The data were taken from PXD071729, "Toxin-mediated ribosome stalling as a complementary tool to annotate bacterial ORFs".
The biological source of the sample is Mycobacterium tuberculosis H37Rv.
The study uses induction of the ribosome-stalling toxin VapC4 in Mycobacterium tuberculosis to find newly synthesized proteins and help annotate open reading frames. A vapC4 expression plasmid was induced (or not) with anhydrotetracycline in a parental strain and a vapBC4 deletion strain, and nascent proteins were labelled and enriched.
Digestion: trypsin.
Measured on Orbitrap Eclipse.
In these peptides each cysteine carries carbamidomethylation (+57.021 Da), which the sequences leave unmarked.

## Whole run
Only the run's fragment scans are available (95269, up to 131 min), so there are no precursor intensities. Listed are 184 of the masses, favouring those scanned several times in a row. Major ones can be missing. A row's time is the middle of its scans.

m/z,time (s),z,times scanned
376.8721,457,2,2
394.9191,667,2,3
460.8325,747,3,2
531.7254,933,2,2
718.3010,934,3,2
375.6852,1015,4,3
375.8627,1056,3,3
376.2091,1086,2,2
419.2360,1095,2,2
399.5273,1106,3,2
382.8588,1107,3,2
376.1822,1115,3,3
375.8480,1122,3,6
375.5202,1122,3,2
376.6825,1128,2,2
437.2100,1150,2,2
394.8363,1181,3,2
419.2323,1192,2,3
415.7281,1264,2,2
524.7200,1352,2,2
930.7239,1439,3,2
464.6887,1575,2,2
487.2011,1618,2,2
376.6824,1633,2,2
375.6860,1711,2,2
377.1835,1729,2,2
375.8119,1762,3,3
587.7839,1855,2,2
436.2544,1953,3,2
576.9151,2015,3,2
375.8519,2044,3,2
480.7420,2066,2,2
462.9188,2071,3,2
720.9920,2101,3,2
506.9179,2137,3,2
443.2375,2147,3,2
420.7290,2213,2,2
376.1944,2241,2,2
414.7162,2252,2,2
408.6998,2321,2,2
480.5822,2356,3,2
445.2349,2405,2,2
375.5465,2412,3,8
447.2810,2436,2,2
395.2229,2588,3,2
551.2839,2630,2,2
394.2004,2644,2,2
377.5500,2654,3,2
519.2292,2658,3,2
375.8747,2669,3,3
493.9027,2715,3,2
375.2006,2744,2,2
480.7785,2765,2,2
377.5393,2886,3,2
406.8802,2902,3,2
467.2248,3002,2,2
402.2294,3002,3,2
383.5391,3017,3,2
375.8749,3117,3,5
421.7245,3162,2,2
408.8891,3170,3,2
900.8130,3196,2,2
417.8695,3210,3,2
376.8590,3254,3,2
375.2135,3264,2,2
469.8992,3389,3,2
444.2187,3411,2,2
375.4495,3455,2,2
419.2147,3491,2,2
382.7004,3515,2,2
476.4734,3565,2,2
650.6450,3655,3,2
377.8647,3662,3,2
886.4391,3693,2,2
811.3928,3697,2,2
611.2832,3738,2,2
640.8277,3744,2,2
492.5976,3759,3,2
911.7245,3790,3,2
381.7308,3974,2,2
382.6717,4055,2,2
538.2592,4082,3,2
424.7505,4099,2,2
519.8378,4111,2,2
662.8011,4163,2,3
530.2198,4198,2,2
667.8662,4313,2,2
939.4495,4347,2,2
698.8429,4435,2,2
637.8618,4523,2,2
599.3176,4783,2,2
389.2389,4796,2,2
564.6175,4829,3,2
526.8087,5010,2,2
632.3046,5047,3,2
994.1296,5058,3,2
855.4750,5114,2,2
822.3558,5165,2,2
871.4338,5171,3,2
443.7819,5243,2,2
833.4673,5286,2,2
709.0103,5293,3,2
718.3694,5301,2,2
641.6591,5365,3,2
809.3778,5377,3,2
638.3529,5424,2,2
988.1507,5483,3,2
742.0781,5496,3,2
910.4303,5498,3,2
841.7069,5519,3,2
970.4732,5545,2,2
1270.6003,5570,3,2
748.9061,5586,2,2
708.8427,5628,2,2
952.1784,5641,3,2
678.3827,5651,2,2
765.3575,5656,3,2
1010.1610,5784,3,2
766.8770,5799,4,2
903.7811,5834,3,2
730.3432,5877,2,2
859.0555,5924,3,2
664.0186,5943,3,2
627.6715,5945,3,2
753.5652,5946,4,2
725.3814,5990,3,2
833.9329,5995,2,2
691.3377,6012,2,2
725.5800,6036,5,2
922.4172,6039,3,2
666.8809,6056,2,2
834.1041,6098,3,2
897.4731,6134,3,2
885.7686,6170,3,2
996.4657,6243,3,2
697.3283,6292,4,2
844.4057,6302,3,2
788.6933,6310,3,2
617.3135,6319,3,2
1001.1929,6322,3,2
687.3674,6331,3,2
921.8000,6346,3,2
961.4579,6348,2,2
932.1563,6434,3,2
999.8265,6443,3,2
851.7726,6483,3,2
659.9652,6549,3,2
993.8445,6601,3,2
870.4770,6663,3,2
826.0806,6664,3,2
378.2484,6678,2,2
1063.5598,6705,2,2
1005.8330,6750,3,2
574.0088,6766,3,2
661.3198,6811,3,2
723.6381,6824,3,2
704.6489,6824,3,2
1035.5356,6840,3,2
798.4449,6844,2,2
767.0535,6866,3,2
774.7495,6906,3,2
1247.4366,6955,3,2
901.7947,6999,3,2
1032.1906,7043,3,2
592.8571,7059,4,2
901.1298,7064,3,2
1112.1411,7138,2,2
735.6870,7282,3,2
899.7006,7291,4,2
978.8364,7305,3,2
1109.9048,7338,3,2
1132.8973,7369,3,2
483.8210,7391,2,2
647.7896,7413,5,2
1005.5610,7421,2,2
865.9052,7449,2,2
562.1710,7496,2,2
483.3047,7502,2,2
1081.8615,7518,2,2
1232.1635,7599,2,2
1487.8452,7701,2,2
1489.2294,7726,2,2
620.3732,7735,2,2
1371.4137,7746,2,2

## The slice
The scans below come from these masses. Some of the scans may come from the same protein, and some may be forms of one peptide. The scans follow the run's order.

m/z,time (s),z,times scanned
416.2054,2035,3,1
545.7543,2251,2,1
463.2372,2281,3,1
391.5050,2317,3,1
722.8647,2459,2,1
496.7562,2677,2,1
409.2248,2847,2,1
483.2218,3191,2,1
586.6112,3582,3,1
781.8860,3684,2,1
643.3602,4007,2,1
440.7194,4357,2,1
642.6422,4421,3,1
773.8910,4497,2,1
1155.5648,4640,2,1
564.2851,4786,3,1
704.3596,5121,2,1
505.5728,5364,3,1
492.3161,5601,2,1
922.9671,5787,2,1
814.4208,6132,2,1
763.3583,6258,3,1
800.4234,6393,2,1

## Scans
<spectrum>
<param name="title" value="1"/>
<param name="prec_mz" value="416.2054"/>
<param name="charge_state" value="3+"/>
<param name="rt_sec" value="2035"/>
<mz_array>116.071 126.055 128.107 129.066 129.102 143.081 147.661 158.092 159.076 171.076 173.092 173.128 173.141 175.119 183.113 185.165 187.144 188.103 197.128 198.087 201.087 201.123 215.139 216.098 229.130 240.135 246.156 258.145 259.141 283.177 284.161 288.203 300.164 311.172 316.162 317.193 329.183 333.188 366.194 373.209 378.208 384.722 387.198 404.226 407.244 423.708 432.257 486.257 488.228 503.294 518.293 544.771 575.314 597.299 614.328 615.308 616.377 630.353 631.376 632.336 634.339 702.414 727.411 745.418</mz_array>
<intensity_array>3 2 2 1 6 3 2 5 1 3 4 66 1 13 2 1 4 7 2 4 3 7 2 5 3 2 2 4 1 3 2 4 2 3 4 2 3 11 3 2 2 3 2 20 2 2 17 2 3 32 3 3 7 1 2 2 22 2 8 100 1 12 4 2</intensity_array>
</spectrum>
Sequence: GTLEDAEEARR
Confidence: 90%
Assigned peaks: 158.092 y(1)-NH3+ | 159.076 b(2)+ | 175.119 y(1)+ | 366.194 y(6)++ | 423.708 y(7)++ | 488.228 y(8)++ | 544.771 y(9)++
Another precursor seems to contribute: NTLVSAAR, charge 2, m/z 416.24; its peaks: 216.098 b(2)+ | 246.156 y(2)+ | 317.193 y(3)+ | 329.183 b(3)+ | 404.226 y(4)+ | 503.294 y(5)+ | 616.377 y(6)+

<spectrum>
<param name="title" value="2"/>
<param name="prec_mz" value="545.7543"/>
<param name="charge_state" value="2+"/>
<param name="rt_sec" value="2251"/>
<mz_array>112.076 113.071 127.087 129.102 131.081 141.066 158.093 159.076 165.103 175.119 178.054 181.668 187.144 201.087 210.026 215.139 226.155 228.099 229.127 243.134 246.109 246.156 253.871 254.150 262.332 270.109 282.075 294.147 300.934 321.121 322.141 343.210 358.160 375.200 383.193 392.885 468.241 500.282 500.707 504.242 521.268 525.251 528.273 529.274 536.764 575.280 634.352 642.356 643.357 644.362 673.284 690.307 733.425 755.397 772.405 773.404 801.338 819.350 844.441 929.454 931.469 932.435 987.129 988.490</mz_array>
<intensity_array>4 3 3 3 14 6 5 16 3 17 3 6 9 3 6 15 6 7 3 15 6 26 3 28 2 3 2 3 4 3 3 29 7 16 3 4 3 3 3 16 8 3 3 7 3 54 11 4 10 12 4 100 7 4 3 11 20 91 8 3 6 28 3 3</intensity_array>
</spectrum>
Sequence: GTLEDAEEAR
Confidence: 99%
Assigned peaks: 131.081 a(2)+ | 141.066 b(2)-H2O+ | 158.093 y(1)-NH3+ | 159.076 b(2)+ | 175.119 y(1)+ | 187.144 internal TL-CO | 201.087 internal AE | 215.139 internal TL | 229.127 y(2)-NH3+ | 243.134 internal LE | 246.156 y(2)+ | 254.150 b(3)-H2O+ | 358.160 internal LED | 375.200 y(3)+ | 383.193 b(4)-H2O+ | 504.242 y(4)+ | 575.280 y(5)+ | 673.284 y(6)-NH3+ | 690.307 y(6)+ | 801.338 y(7)-H2O+ | 819.350 y(7)+ | 932.435 y(8)+
Another precursor seems to contribute: TGSAELADPAR, charge 2, m/z 544.27; its peaks: 246.109 b(3)+ | 343.210 y(3)+ | 529.274 y(5)+ | 642.356 y(6)+

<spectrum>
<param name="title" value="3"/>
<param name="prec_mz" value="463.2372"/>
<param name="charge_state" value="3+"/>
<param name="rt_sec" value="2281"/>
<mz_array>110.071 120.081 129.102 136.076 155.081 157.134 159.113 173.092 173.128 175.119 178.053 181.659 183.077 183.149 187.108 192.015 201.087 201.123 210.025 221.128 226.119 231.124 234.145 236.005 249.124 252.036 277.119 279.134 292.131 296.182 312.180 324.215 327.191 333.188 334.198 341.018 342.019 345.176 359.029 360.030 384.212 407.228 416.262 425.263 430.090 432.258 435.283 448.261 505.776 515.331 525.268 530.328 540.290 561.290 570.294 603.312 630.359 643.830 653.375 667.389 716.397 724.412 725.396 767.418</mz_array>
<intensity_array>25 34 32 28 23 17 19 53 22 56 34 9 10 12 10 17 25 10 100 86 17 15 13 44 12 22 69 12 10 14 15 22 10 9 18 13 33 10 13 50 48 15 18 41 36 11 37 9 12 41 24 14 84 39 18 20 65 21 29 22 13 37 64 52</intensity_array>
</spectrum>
Sequence: TFEDKHDVQIR
Confidence: 99%
Assigned peaks: 110.071 imm H | 120.081 imm F | 175.119 y(1)+ | 221.128 a(2)+ | 249.124 b(2)+ | 384.212 y(6)++ | 416.262 y(3)+ | 448.261 y(7)++ | 505.776 y(8)++ | 515.331 y(4)+ | 561.290 y(9)-H2O++ | 570.294 y(9)++ | 630.359 y(5)+ | 643.830 y(10)++ | 767.418 y(6)+
Another precursor seems to contribute: EAAIDLHR, charge 2, m/z 462.75; its peaks: 201.087 b(2)+ | 312.180 y(2)+ | 425.263 y(3)+ | 540.290 y(4)+ | 653.375 y(5)+ | 724.412 y(6)+

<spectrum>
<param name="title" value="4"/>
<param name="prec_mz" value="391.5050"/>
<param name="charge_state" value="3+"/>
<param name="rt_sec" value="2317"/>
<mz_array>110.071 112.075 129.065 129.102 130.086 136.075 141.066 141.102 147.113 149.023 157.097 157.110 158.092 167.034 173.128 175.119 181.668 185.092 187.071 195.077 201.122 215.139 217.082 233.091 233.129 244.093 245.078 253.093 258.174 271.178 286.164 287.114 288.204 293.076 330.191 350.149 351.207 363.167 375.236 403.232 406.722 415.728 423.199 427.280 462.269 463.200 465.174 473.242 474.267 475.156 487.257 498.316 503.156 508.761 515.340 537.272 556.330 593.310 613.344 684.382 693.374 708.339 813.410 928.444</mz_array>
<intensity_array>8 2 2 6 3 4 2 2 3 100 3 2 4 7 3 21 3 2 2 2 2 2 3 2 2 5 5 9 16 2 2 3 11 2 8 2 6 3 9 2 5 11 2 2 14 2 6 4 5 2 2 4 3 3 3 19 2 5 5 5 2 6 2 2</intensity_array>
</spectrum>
Sequence: DPDHDMSSLR
Confidence: 99%
Assigned peaks: 110.071 imm H | 157.110 y(1)-H2O+ | 158.092 y(1)-NH3+ | 175.119 y(1)+ | 185.092 a(2)+ | 195.077 b(2)-H2O+ | 233.091 b(4)++ | 271.178 y(2)-NH3+ | 288.204 y(2)+ | 350.149 internal PDH | 375.236 y(3)+ | 423.199 y(7)++ | 462.269 y(4)+ | 465.174 b(4)+ | 593.310 y(5)+ | 708.339 y(6)+

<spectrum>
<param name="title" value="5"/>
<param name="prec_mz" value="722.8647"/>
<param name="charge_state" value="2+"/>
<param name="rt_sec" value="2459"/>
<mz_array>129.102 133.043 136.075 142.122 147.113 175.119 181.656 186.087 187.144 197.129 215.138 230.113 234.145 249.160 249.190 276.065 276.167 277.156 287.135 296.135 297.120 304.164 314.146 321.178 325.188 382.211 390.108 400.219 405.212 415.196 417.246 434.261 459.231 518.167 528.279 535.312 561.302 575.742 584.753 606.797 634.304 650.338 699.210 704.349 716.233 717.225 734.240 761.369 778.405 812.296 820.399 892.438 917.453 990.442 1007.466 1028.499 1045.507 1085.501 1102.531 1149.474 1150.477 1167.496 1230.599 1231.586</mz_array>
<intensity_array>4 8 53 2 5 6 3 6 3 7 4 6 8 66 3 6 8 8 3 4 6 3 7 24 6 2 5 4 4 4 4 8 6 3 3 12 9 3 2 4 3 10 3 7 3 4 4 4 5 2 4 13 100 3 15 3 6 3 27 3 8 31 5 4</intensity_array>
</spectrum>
Sequence: ITQGQPVCGVETR
Confidence: 99%
Assigned peaks: 133.043 imm C(cam) | 175.119 y(1)+ | 187.144 a(2)+ | 197.129 b(2)-H2O+ | 215.138 b(2)+ | 276.167 y(2)+ | 287.135 internal TQG | 314.146 internal QGQ | 325.188 b(3)-H2O+ | 382.211 b(4)-H2O+ | 400.219 b(4)+ | 405.212 y(3)+ | 415.196 internal TQGQ | 459.231 y(8)++ | 528.279 b(5)+ | 561.302 y(5)+ | 606.797 y(11)-H2O++ | 820.399 y(7)+ | 917.453 y(8)+ | 1045.507 y(9)+ | 1085.501 y(10)-NH3+ | 1102.531 y(10)+ | 1230.599 y(11)+
Another precursor seems to contribute: YICDNQDTISSK, charge 2, m/z 722.33; its peaks: 147.113 y(1)+ | 234.145 y(2)+ | 277.156 b(2)+ | 321.178 y(3)+ | 434.261 y(4)+ | 535.312 y(5)+ | 650.338 y(6)+ | 892.438 y(8)+ | 1007.466 y(9)+ | 1167.496 y(10)+

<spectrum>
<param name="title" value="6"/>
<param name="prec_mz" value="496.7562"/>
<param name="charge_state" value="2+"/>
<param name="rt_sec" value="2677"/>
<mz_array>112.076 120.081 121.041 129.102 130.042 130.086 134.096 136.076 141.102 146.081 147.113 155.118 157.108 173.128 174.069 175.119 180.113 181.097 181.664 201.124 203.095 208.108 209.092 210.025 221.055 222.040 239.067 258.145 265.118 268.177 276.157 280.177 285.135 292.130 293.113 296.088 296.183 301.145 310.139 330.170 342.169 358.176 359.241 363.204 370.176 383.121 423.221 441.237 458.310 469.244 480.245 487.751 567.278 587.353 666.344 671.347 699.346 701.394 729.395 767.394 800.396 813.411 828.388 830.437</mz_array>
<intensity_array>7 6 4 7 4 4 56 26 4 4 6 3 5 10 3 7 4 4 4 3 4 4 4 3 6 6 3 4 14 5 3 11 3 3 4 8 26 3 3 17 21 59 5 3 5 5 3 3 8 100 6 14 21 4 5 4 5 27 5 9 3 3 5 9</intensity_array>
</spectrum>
Sequence: QPTVSGFEK
Confidence: 99%
Assigned peaks: 120.081 imm F | 129.102 y(1)-H2O+ | 130.086 y(1)-NH3+ | 147.113 y(1)+ | 208.108 b(2)-H2O+ | 209.092 b(2)-NH3+ | 258.145 y(2)-H2O+ | 276.157 y(2)+ | 310.139 b(3)-NH3+ | 423.221 y(3)+ | 480.245 y(4)+ | 487.751 prec-H2O++ | 567.278 y(5)+ | 666.344 y(6)+ | 699.346 b(7)-H2O+ | 767.394 y(7)+ | 828.388 b(8)-H2O+

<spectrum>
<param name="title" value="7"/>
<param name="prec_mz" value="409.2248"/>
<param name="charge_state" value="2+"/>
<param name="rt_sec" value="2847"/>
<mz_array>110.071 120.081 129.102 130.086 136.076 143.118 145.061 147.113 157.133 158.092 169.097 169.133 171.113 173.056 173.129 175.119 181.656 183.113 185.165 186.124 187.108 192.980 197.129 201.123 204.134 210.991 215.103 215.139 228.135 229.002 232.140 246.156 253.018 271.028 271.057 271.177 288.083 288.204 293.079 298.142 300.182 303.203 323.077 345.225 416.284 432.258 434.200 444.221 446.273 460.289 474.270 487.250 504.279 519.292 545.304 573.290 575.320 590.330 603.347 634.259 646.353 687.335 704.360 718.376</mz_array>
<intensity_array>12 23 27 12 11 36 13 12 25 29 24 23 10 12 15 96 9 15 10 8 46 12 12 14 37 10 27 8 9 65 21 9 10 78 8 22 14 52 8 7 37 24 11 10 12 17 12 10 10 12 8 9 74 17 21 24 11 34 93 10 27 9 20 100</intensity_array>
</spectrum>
Sequence: VDVSELR
Confidence: 95%
Assigned peaks: 158.092 y(1)-NH3+ | 175.119 y(1)+ | 187.108 a(2)+ | 215.103 b(2)+ | 271.177 y(2)-NH3+ | 288.204 y(2)+ | 487.250 y(4)-NH3+ | 504.279 y(4)+ | 603.347 y(5)+ | 718.376 y(6)+

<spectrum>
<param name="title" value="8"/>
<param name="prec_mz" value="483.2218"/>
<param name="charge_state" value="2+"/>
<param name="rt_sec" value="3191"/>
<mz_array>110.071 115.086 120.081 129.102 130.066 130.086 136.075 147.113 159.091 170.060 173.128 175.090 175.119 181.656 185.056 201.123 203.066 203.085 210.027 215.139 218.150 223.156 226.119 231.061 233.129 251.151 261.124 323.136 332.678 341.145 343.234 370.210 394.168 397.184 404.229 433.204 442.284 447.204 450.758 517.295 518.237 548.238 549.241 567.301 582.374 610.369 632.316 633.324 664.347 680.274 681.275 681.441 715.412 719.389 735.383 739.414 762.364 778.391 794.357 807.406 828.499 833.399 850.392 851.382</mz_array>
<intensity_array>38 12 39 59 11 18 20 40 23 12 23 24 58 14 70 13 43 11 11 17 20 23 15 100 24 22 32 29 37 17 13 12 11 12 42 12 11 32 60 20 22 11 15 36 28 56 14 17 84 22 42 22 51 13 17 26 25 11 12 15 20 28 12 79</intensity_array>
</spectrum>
Sequence: DDAPYWAK
Confidence: 99%
Assigned peaks: 129.102 y(1)-H2O+ | 130.086 y(1)-NH3+ | 136.075 imm Y | 147.113 y(1)+ | 159.091 imm W | 201.123 y(2)-NH3+ | 203.066 a(2)+ | 218.150 y(2)+ | 231.061 b(2)+ | 332.678 y(5)++ | 404.229 y(3)+ | 447.204 internal PYW | 518.237 internal APYW | 664.347 y(5)+ | 735.383 y(6)+

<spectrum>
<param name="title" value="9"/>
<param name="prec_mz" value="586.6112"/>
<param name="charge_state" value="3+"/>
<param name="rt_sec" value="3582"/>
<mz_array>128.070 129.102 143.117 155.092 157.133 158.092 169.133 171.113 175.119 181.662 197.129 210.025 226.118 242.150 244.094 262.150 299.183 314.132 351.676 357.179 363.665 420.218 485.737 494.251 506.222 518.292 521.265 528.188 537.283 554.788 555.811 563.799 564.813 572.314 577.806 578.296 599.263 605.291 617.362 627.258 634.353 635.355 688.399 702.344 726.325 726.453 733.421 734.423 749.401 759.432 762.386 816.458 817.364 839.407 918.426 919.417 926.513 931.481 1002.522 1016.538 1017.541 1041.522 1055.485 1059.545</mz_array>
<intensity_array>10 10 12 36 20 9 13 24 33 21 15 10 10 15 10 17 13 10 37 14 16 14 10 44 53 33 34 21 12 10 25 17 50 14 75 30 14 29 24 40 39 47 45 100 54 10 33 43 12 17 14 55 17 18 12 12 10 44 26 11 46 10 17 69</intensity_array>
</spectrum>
Sequence: CETHVVITDPVDESR as its M+1 isotope
Confidence: 99%
Assigned peaks: 158.092 y(1)-NH3+ | 175.119 y(1)+ | 262.150 y(2)+ | 314.132 b(5)++ | 351.676 y(6)++ | 363.665 b(6)++ | 506.222 y(4)+ | 528.188 b(4)+ | 599.263 a(5)+ | 605.291 y(5)+ | 627.258 b(5)+ | 702.344 y(6)+ | 726.325 b(6)+ | 817.364 y(7)+ | 839.407 b(7)+ | 918.426 y(8)+ | 1055.485 b(9)+

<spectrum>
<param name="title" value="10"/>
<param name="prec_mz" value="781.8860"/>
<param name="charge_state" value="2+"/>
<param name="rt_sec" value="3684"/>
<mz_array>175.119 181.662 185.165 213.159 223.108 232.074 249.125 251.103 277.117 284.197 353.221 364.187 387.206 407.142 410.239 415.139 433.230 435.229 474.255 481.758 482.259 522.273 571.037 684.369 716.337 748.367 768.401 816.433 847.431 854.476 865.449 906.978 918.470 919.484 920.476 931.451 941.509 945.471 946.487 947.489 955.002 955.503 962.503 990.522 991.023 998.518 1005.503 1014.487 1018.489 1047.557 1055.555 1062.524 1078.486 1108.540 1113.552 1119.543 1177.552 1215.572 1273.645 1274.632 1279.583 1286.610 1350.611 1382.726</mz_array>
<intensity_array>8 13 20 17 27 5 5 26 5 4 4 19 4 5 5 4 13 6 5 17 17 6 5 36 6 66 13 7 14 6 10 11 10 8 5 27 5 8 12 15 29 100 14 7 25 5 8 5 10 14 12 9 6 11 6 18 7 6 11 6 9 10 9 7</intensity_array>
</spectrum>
Sequence: LVACGGSAVPESLM[Oxidation]R
Confidence: 99%
Assigned peaks: 175.119 y(1)+ | 185.165 a(2)+ | 213.159 b(2)+ | 284.197 b(3)+ | 522.273 y(4)+ | 684.369 y(6)-CH4SO+ | 716.337 b(8)+ | 748.367 y(6)+ | 847.431 y(7)+ | 854.476 y(8)-CH4SO+ | 918.470 y(8)+ | 941.509 y(9)-CH4SO+ | 1005.503 y(9)+ | 1055.555 y(11)-CH4SO+ | 1062.524 y(10)+ | 1119.543 y(11)+ | 1215.572 y(12)-CH4SO+ | 1279.583 y(12)+ | 1286.610 y(13)-CH4SO+ | 1350.611 y(13)+
Another precursor seems to contribute: SYLAPPTRPAPTEPPPSPSPQR, charge 3, m/z 781.74; its peaks: 251.103 b(2)+ | 364.187 b(3)+ | 768.401 y(7)+ | 865.449 y(8)+ | 962.503 y(9)+

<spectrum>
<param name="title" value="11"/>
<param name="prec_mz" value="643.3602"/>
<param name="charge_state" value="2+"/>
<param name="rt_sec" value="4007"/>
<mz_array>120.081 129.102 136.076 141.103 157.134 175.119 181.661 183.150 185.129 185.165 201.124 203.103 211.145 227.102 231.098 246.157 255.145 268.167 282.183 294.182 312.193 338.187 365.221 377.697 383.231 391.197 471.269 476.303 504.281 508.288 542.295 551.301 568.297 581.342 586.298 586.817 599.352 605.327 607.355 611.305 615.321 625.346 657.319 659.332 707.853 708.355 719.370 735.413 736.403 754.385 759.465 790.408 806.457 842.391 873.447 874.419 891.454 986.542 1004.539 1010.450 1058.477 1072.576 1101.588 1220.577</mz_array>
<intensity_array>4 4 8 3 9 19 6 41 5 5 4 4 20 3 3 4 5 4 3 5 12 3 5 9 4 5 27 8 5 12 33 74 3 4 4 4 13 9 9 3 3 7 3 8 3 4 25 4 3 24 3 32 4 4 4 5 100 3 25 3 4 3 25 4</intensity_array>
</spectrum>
Sequence: LAPLTANTITDR
Confidence: 99%
Assigned peaks: 157.134 a(2)+ | 175.119 y(1)+ | 183.150 internal PL-CO | 185.129 b(2)+ | 211.145 internal PL | 282.183 b(3)+ | 294.182 internal PLT-H2O | 312.193 internal PLT | 383.231 internal APLT | 391.197 y(3)+ | 504.281 y(4)+ | 542.295 y(10)-H2O++ | 551.301 y(10)++ | 586.817 y(11)++ | 605.327 y(5)+ | 719.370 y(6)+ | 790.408 y(7)+ | 873.447 y(8)-H2O+ | 891.454 y(8)+ | 1004.539 y(9)+ | 1101.588 y(10)+
Another precursor seems to contribute: TETLTM[Oxidation]PSEDAQVAVYR, charge 3, m/z 642.98; its peaks: 231.098 b(2)+ | 508.288 y(4)+ | 607.355 y(5)+ | 735.413 y(6)+ | 806.457 y(7)+

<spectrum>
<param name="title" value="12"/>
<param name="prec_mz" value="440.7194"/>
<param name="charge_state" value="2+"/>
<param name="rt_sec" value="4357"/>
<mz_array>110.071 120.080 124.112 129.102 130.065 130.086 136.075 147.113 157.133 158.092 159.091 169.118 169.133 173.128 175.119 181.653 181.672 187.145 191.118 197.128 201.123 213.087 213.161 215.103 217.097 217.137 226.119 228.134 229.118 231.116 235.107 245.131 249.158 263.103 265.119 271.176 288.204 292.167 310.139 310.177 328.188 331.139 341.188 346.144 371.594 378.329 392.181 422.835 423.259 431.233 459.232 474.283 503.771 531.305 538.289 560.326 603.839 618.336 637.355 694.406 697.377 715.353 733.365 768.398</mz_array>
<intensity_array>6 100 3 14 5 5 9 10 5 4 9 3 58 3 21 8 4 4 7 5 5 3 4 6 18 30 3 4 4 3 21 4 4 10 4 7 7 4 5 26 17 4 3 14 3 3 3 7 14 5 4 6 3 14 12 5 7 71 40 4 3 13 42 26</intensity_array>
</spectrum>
Sequence: FDSGWLR
Confidence: 99%
Assigned peaks: 120.080 imm F | 158.092 y(1)-NH3+ | 159.091 imm W | 175.119 y(1)+ | 235.107 a(2)+ | 263.103 b(2)+ | 271.176 y(2)-NH3+ | 288.204 y(2)+ | 331.139 internal SGW | 474.283 y(3)+ | 531.305 y(4)+ | 618.336 y(5)+ | 715.353 y(6)-H2O+ | 733.365 y(6)+
Another precursor seems to contribute: LMVDLYK, charge 2, m/z 441.24; its peaks: 147.113 y(1)+ | 245.131 b(2)+ | 310.177 y(2)+ | 423.259 y(3)+ | 538.289 y(4)+ | 637.355 y(5)+ | 768.398 y(6)+

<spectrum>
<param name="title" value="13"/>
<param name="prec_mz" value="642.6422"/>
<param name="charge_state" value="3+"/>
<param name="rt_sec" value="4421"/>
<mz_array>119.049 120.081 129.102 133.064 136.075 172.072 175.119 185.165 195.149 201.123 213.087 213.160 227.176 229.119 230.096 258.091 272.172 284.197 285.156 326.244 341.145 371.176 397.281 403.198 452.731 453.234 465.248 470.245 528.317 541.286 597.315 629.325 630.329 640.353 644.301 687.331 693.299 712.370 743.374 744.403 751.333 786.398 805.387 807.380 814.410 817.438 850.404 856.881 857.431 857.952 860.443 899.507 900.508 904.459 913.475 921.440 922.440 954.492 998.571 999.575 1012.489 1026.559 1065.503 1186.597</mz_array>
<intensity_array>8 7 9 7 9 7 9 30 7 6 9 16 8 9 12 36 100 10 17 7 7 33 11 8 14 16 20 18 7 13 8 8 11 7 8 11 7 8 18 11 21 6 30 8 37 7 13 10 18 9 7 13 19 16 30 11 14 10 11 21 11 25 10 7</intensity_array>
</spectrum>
Sequence: unknown
Seems to contain ions of: HVEVPDQVVAVGDDAM[Oxidation]VK, charge 3, m/z 641.99; its peaks: 465.248 b(4)+ | 751.333 y(7)+ | 805.387 b(7)+ | 904.459 b(8)+ | 921.440 y(9)+

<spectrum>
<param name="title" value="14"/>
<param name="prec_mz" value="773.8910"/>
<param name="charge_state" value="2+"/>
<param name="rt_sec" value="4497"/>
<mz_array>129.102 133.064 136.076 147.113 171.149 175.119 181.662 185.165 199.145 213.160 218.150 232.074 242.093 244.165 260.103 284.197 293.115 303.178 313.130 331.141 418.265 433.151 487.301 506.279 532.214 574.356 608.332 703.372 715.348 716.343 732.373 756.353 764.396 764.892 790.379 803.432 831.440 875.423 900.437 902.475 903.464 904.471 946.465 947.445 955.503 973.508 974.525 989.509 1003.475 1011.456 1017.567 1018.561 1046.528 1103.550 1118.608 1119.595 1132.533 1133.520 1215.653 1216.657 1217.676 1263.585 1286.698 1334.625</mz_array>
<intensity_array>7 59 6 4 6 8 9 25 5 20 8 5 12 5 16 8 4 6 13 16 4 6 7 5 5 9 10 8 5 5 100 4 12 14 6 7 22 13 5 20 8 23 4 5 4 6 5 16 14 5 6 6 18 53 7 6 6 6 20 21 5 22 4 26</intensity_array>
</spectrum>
Against scan 10, the neutral mass is about 15.99 Da lighter. Recurring here: that scan's b(2)+, b(3)+, b(8)+ and y(1)+. Shifted by that mass: that scan's y(4)+ to 506.279, y(6)+ to 732.373, y(7)+ to 831.440, y(8)+ to 902.475, y(9)+ to 989.509.
Sequence: LVACGGSAVPESLMR
Confidence: 99%
Assigned peaks: 175.119 y(1)+ | 185.165 a(2)+ | 213.160 b(2)+ | 232.074 internal AC | 284.197 b(3)+ | 331.141 internal VAC | 506.279 y(4)+ | 715.348 y(6)-NH3+ | 716.343 b(8)+ | 732.373 y(6)+ | 764.892 prec-H2O++ | 831.440 y(7)+ | 902.475 y(8)+ | 989.509 y(9)+ | 1046.528 y(10)+ | 1103.550 y(11)+ | 1263.585 y(12)+ | 1334.625 y(13)+

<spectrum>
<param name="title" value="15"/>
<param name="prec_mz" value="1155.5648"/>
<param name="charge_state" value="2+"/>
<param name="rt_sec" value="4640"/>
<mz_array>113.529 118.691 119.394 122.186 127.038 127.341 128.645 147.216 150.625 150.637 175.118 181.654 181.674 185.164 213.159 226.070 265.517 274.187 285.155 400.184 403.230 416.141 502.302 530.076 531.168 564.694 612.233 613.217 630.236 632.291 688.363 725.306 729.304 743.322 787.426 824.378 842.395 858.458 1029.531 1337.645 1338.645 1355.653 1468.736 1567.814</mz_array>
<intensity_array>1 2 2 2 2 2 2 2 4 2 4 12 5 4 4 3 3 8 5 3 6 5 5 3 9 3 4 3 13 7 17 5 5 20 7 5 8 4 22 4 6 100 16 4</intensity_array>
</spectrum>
Sequence: IVDDDGQVLPNDGNAVGEVEVR
Confidence: 99%
Assigned peaks: 175.118 y(1)+ | 185.164 a(2)+ | 213.159 b(2)+ | 274.187 y(2)+ | 285.155 internal GQV | 400.184 internal DGQV | 403.230 y(3)+ | 416.141 internal DDGQ | 502.302 y(4)+ | 688.363 y(6)+ | 725.306 b(7)-H2O+ | 743.322 b(7)+ | 787.426 y(7)+ | 824.378 b(8)-H2O+ | 842.395 b(8)+ | 858.458 y(8)+ | 1029.531 y(10)+ | 1337.645 y(13)-H2O+ | 1338.645 y(13)-NH3+ | 1355.653 y(13)+ | 1468.736 y(14)+ | 1567.814 y(15)+

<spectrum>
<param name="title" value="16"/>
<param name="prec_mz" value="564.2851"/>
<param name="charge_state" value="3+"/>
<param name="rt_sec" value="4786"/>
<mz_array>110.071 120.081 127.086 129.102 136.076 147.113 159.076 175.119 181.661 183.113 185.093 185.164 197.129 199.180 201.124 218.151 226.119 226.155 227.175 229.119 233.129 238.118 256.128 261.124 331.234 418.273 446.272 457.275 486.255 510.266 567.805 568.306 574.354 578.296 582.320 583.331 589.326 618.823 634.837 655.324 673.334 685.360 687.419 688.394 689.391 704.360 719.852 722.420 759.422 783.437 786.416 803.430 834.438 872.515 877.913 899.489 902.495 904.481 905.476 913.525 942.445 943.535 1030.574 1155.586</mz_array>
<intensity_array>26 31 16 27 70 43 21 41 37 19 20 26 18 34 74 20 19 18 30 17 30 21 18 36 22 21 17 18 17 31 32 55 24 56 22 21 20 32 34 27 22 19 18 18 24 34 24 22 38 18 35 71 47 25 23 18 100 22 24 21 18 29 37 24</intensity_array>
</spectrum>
Sequence: no reliable match

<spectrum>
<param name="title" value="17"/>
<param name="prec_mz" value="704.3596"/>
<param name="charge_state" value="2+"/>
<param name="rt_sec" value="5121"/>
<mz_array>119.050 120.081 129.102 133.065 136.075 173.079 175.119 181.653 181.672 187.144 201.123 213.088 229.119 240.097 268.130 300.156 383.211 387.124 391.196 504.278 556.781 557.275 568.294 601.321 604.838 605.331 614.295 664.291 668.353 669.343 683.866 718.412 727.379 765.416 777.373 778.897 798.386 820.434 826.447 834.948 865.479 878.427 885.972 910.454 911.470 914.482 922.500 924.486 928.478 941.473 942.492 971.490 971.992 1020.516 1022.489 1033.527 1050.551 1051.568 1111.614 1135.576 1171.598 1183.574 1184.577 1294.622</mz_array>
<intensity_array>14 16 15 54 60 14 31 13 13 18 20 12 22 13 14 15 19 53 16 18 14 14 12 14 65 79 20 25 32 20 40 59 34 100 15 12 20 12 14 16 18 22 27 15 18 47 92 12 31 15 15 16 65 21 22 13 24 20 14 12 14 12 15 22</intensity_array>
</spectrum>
Sequence: IDEQGFITLTDR
Confidence: 99%
Assigned peaks: 120.081 imm F | 175.119 y(1)+ | 201.123 a(2)+ | 229.119 b(2)+ | 391.196 y(3)+ | 504.278 y(4)+ | 605.331 y(5)+ | 718.412 y(6)+ | 865.479 y(7)+ | 922.500 y(8)+ | 1033.527 y(9)-NH3+ | 1050.551 y(9)+ | 1294.622 y(11)+

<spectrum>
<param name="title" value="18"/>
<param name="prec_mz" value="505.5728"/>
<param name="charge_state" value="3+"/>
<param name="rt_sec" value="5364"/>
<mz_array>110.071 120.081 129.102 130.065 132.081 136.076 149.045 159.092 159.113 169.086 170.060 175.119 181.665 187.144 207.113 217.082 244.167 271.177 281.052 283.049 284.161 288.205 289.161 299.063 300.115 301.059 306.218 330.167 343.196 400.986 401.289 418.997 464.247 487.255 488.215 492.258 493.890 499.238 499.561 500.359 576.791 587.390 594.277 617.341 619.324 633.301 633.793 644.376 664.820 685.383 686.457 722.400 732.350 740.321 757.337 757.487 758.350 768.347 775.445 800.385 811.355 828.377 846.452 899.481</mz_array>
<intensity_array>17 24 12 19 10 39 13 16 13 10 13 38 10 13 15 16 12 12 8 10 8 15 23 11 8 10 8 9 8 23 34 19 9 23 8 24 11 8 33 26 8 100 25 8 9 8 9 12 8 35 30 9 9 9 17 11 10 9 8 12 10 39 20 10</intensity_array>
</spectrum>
Sequence: DETWHAMQELVR
Confidence: 90%
Assigned peaks: 110.071 imm H | 159.092 imm W | 175.119 y(1)+ | 217.082 a(2)+ | 492.258 y(8)++ | 499.561 prec-H2O+++ | 576.791 y(9)-NH3++ | 644.376 y(5)+ | 846.452 y(7)+

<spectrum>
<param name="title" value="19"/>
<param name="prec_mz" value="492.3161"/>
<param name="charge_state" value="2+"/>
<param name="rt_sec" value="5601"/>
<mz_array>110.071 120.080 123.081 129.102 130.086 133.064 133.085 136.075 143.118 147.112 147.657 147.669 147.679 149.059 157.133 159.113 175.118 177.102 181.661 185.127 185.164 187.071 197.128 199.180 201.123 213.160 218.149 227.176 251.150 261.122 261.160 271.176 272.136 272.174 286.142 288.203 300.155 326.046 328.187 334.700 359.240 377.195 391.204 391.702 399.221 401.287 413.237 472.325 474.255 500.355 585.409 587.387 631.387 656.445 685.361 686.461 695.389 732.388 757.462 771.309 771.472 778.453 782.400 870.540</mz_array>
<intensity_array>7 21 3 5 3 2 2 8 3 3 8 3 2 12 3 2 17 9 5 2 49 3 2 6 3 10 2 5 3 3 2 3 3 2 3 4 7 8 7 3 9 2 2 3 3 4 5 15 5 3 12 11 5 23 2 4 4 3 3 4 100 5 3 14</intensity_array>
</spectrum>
Sequence: LVDALIALR
Confidence: 99%
Assigned peaks: 157.133 internal AL-CO | 175.118 y(1)+ | 185.127 internal AL | 185.164 a(2)+ | 187.071 internal DA | 199.180 internal LI-CO | 213.160 b(2)+ | 227.176 internal LI | 271.176 y(2)-NH3+ | 286.142 internal VDA | 288.203 y(2)+ | 300.155 internal DAL | 328.187 b(3)+ | 359.240 y(3)+ | 399.221 b(4)+ | 413.237 internal DALI | 472.325 y(4)+ | 585.409 y(5)+ | 656.445 y(6)+ | 771.472 y(7)+ | 870.540 y(8)+

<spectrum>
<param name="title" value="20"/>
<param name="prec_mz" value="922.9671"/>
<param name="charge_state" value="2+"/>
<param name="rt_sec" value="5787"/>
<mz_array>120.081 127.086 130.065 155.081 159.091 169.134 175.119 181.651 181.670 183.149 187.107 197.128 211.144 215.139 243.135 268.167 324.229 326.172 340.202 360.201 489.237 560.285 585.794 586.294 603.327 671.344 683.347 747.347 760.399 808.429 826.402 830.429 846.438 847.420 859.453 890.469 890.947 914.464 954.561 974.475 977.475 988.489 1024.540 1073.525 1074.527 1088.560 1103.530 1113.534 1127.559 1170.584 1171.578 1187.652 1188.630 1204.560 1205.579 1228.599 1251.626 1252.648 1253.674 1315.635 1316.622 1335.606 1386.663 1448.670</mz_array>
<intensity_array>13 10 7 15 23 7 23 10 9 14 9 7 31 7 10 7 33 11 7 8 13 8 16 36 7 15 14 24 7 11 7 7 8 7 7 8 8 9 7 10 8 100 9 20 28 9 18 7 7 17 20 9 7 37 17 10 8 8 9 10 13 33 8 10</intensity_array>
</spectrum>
Sequence: SVPLLMTDPNATAEMVR
Confidence: 90%
Assigned peaks: 175.119 y(1)+ | 187.107 b(2)+ | 324.229 internal PLL | 671.344 internal PLLMTD | 914.464 prec-NH3++ | 988.489 y(9)+ | 1103.530 y(10)+ | 1204.560 y(11)+ | 1335.606 y(12)+ | 1448.670 y(13)+

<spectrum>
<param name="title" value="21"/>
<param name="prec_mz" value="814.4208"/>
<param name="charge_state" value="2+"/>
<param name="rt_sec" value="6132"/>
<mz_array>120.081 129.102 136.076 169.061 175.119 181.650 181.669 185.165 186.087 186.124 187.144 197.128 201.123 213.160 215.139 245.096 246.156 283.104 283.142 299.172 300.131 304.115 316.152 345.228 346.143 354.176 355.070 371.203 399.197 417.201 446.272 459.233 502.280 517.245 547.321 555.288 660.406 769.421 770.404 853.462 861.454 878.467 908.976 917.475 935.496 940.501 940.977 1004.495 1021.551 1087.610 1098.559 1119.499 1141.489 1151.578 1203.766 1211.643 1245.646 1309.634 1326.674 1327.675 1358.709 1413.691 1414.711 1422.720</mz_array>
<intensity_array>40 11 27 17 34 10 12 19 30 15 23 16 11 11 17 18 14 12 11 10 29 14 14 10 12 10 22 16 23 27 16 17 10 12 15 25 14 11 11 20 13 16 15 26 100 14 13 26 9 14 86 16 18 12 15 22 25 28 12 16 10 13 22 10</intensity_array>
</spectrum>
Sequence: LTSDLYGW[Dioxidation]LTTVAR
Confidence: 90%
Assigned peaks: 136.076 imm Y | 175.119 y(1)+ | 187.144 a(2)+ | 197.128 b(2)-H2O+ | 201.123 internal TV | 215.139 b(2)+ | 246.156 y(2)+ | 304.115 internal TSD | 316.152 internal SDL | 345.228 y(3)+ | 417.201 b(4)+ | 446.272 y(4)+ | 547.321 y(5)+ | 660.406 y(6)+ | 861.454 y(7)-NH3+ | 878.467 y(7)+ | 917.475 y(8)-H2O+ | 935.496 y(8)+ | 1098.559 y(9)+ | 1211.643 y(10)+ | 1309.634 y(11)-NH3+ | 1326.674 y(11)+ | 1327.675 y(11)+ M+1 | 1413.691 y(12)+

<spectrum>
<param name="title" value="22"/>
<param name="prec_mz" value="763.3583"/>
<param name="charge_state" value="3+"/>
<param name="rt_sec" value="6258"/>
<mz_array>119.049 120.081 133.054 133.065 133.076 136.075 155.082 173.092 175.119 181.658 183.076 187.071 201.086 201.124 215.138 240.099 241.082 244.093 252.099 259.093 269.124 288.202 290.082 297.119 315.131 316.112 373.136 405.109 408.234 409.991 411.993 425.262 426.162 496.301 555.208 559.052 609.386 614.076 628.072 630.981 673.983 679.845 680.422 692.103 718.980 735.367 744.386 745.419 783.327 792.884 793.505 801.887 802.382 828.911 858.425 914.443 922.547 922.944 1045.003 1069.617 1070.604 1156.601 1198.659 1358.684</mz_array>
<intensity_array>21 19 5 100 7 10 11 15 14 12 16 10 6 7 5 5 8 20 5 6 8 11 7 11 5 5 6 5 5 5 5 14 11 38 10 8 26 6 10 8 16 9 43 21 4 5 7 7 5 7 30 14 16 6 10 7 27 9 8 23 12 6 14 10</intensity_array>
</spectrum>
Sequence: EAGGEELDECEFELALAHLR
Confidence: 99%
Assigned peaks: 120.081 imm F | 173.092 a(2)+ | 175.119 y(1)+ | 183.076 b(2)-H2O+ | 187.071 internal GE | 201.086 b(2)+ | 240.099 b(3)-H2O+ | 241.082 internal EE-H2O | 244.093 internal GGE | 259.093 internal EE | 288.202 y(2)+ | 290.082 internal EC | 297.119 b(4)-H2O+ | 315.131 b(4)+ | 316.112 internal GEE | 373.136 internal GGEE | 405.109 internal DEC | 408.234 y(3)-NH3+ | 425.262 y(3)+ | 426.162 b(5)-H2O+ | 496.301 y(4)+ | 555.208 b(6)-H2O+ | 609.386 y(5)+ | 679.845 y(11)++ | 680.422 y(6)+ | 735.367 y(12)-H2O++ | 792.884 y(13)-H2O++ | 793.505 y(7)+ | 801.887 y(13)++ | 802.382 y(13)++ M+1 | 858.425 y(14)++ | 914.443 y(15)-NH3++ | 922.547 y(8)+ | 922.944 y(15)++ | 1069.617 y(9)+ | 1198.659 y(10)+ | 1358.684 y(11)+

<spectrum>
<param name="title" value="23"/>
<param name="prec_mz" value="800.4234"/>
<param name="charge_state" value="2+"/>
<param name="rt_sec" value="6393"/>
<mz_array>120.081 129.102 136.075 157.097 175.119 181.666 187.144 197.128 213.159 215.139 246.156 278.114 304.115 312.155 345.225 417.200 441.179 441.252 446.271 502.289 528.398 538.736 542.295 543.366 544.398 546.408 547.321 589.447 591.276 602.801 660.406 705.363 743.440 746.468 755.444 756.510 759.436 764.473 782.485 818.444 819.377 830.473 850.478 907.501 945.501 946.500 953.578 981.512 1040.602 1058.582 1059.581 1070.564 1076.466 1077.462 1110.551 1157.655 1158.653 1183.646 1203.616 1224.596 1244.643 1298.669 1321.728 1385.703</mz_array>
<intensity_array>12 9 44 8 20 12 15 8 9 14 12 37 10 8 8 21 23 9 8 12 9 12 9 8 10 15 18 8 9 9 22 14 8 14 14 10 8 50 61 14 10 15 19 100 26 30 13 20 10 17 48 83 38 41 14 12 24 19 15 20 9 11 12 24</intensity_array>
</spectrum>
Against scan 21, this peptide measures about 27.99 Da lighter. The peaks in common include that scan's b(2)+, b(4)+, y(1)+, y(2)+, y(3)+, y(4)+, y(5)+ and y(6)+. Moved by the same mass: scan 21's y(7)+ to 850.478, y(8)+ to 907.501, y(9)+ to 1070.564, y(10)+ to 1183.646, y(11)+ to 1298.669.
Sequence: LTSDLYGW[Trp->Kynurenin]LTTVAR
Confidence: 90%
Assigned peaks: 136.075 imm Y | 175.119 y(1)+ | 187.144 a(2)+ | 197.128 b(2)-H2O+ | 215.139 b(2)+ | 246.156 y(2)+ | 304.115 internal TSD | 345.225 y(3)+ | 417.200 b(4)+ | 446.271 y(4)+ | 547.321 y(5)+ | 660.406 y(6)+ | 850.478 y(7)+ | 907.501 y(8)+ | 1070.564 y(9)+ | 1183.646 y(10)+ | 1298.669 y(11)+ | 1385.703 y(12)+

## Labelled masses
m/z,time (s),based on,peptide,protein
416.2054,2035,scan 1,GTLEDAEEARR,higA1
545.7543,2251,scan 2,GTLEDAEEAR,higA1
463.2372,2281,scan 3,TFEDKHDVQIR,fadD14
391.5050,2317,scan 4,DPDHDMSSLR,fadD14
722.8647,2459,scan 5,ITQGQPVCGVETR,fadD14
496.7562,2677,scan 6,QPTVSGFEK,higA1
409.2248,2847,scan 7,VDVSELR,Probable conserved ATP-binding protein ABC transporter (I6YF11)
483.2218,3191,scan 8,DDAPYWAK,Conserved protein (O50398)
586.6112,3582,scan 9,CETHVVITDPVDESR as its M+1 isotope,fbiA
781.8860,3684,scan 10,LVACGGSAVPESLM[Oxidation]R,fadD14
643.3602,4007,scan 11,LAPLTANTITDR,Rv1719
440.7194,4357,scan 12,FDSGWLR,fadD14
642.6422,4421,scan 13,unlabelled,-
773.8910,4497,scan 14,LVACGGSAVPESLMR,fadD14
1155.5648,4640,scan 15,IVDDDGQVLPNDGNAVGEVEVR,fadD14
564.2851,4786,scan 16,unlabelled,-
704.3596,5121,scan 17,IDEQGFITLTDR,fadD14
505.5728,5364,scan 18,DETWHAMQELVR,fbiA
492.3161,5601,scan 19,LVDALIALR,higA1
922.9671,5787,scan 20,SVPLLMTDPNATAEMVR,fbiA
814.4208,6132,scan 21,LTSDLYGW[Dioxidation]LTTVAR,Conserved protein (O50398)
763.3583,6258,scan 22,EAGGEELDECEFELALAHLR,Rv2557
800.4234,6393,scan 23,LTSDLYGW[Trp->Kynurenin]LTTVAR,Conserved protein (O50398)

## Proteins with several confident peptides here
- Scans 1, 2, 6 and 19: 4 peptides of Antitoxin HigA1 (higA1, P9WJA7). These scans cover residues 27-46 and 64-72 of its 149 residues.
- Scans 3, 4, 5, 10, 12, 14, 15 and 17: 7 peptides of Long-chain-fatty-acid--CoA ligase FadD13 (fadD14, O53406). These scans cover residues 289-324, 355-389, 406-412 and 419-430 of its 543 residues.
- Scans 8, 21 and 23: 2 peptides of Conserved protein (Rv3369, O50398). These scans cover residues 21-34 and 103-110 of its 144 residues.
- Scans 9, 18 and 20: 3 peptides of Phosphoenolpyruvate transferase (fbiA, P9WP81). These scans cover residues 83-94, 150-164 and 305-321 of its 331 residues.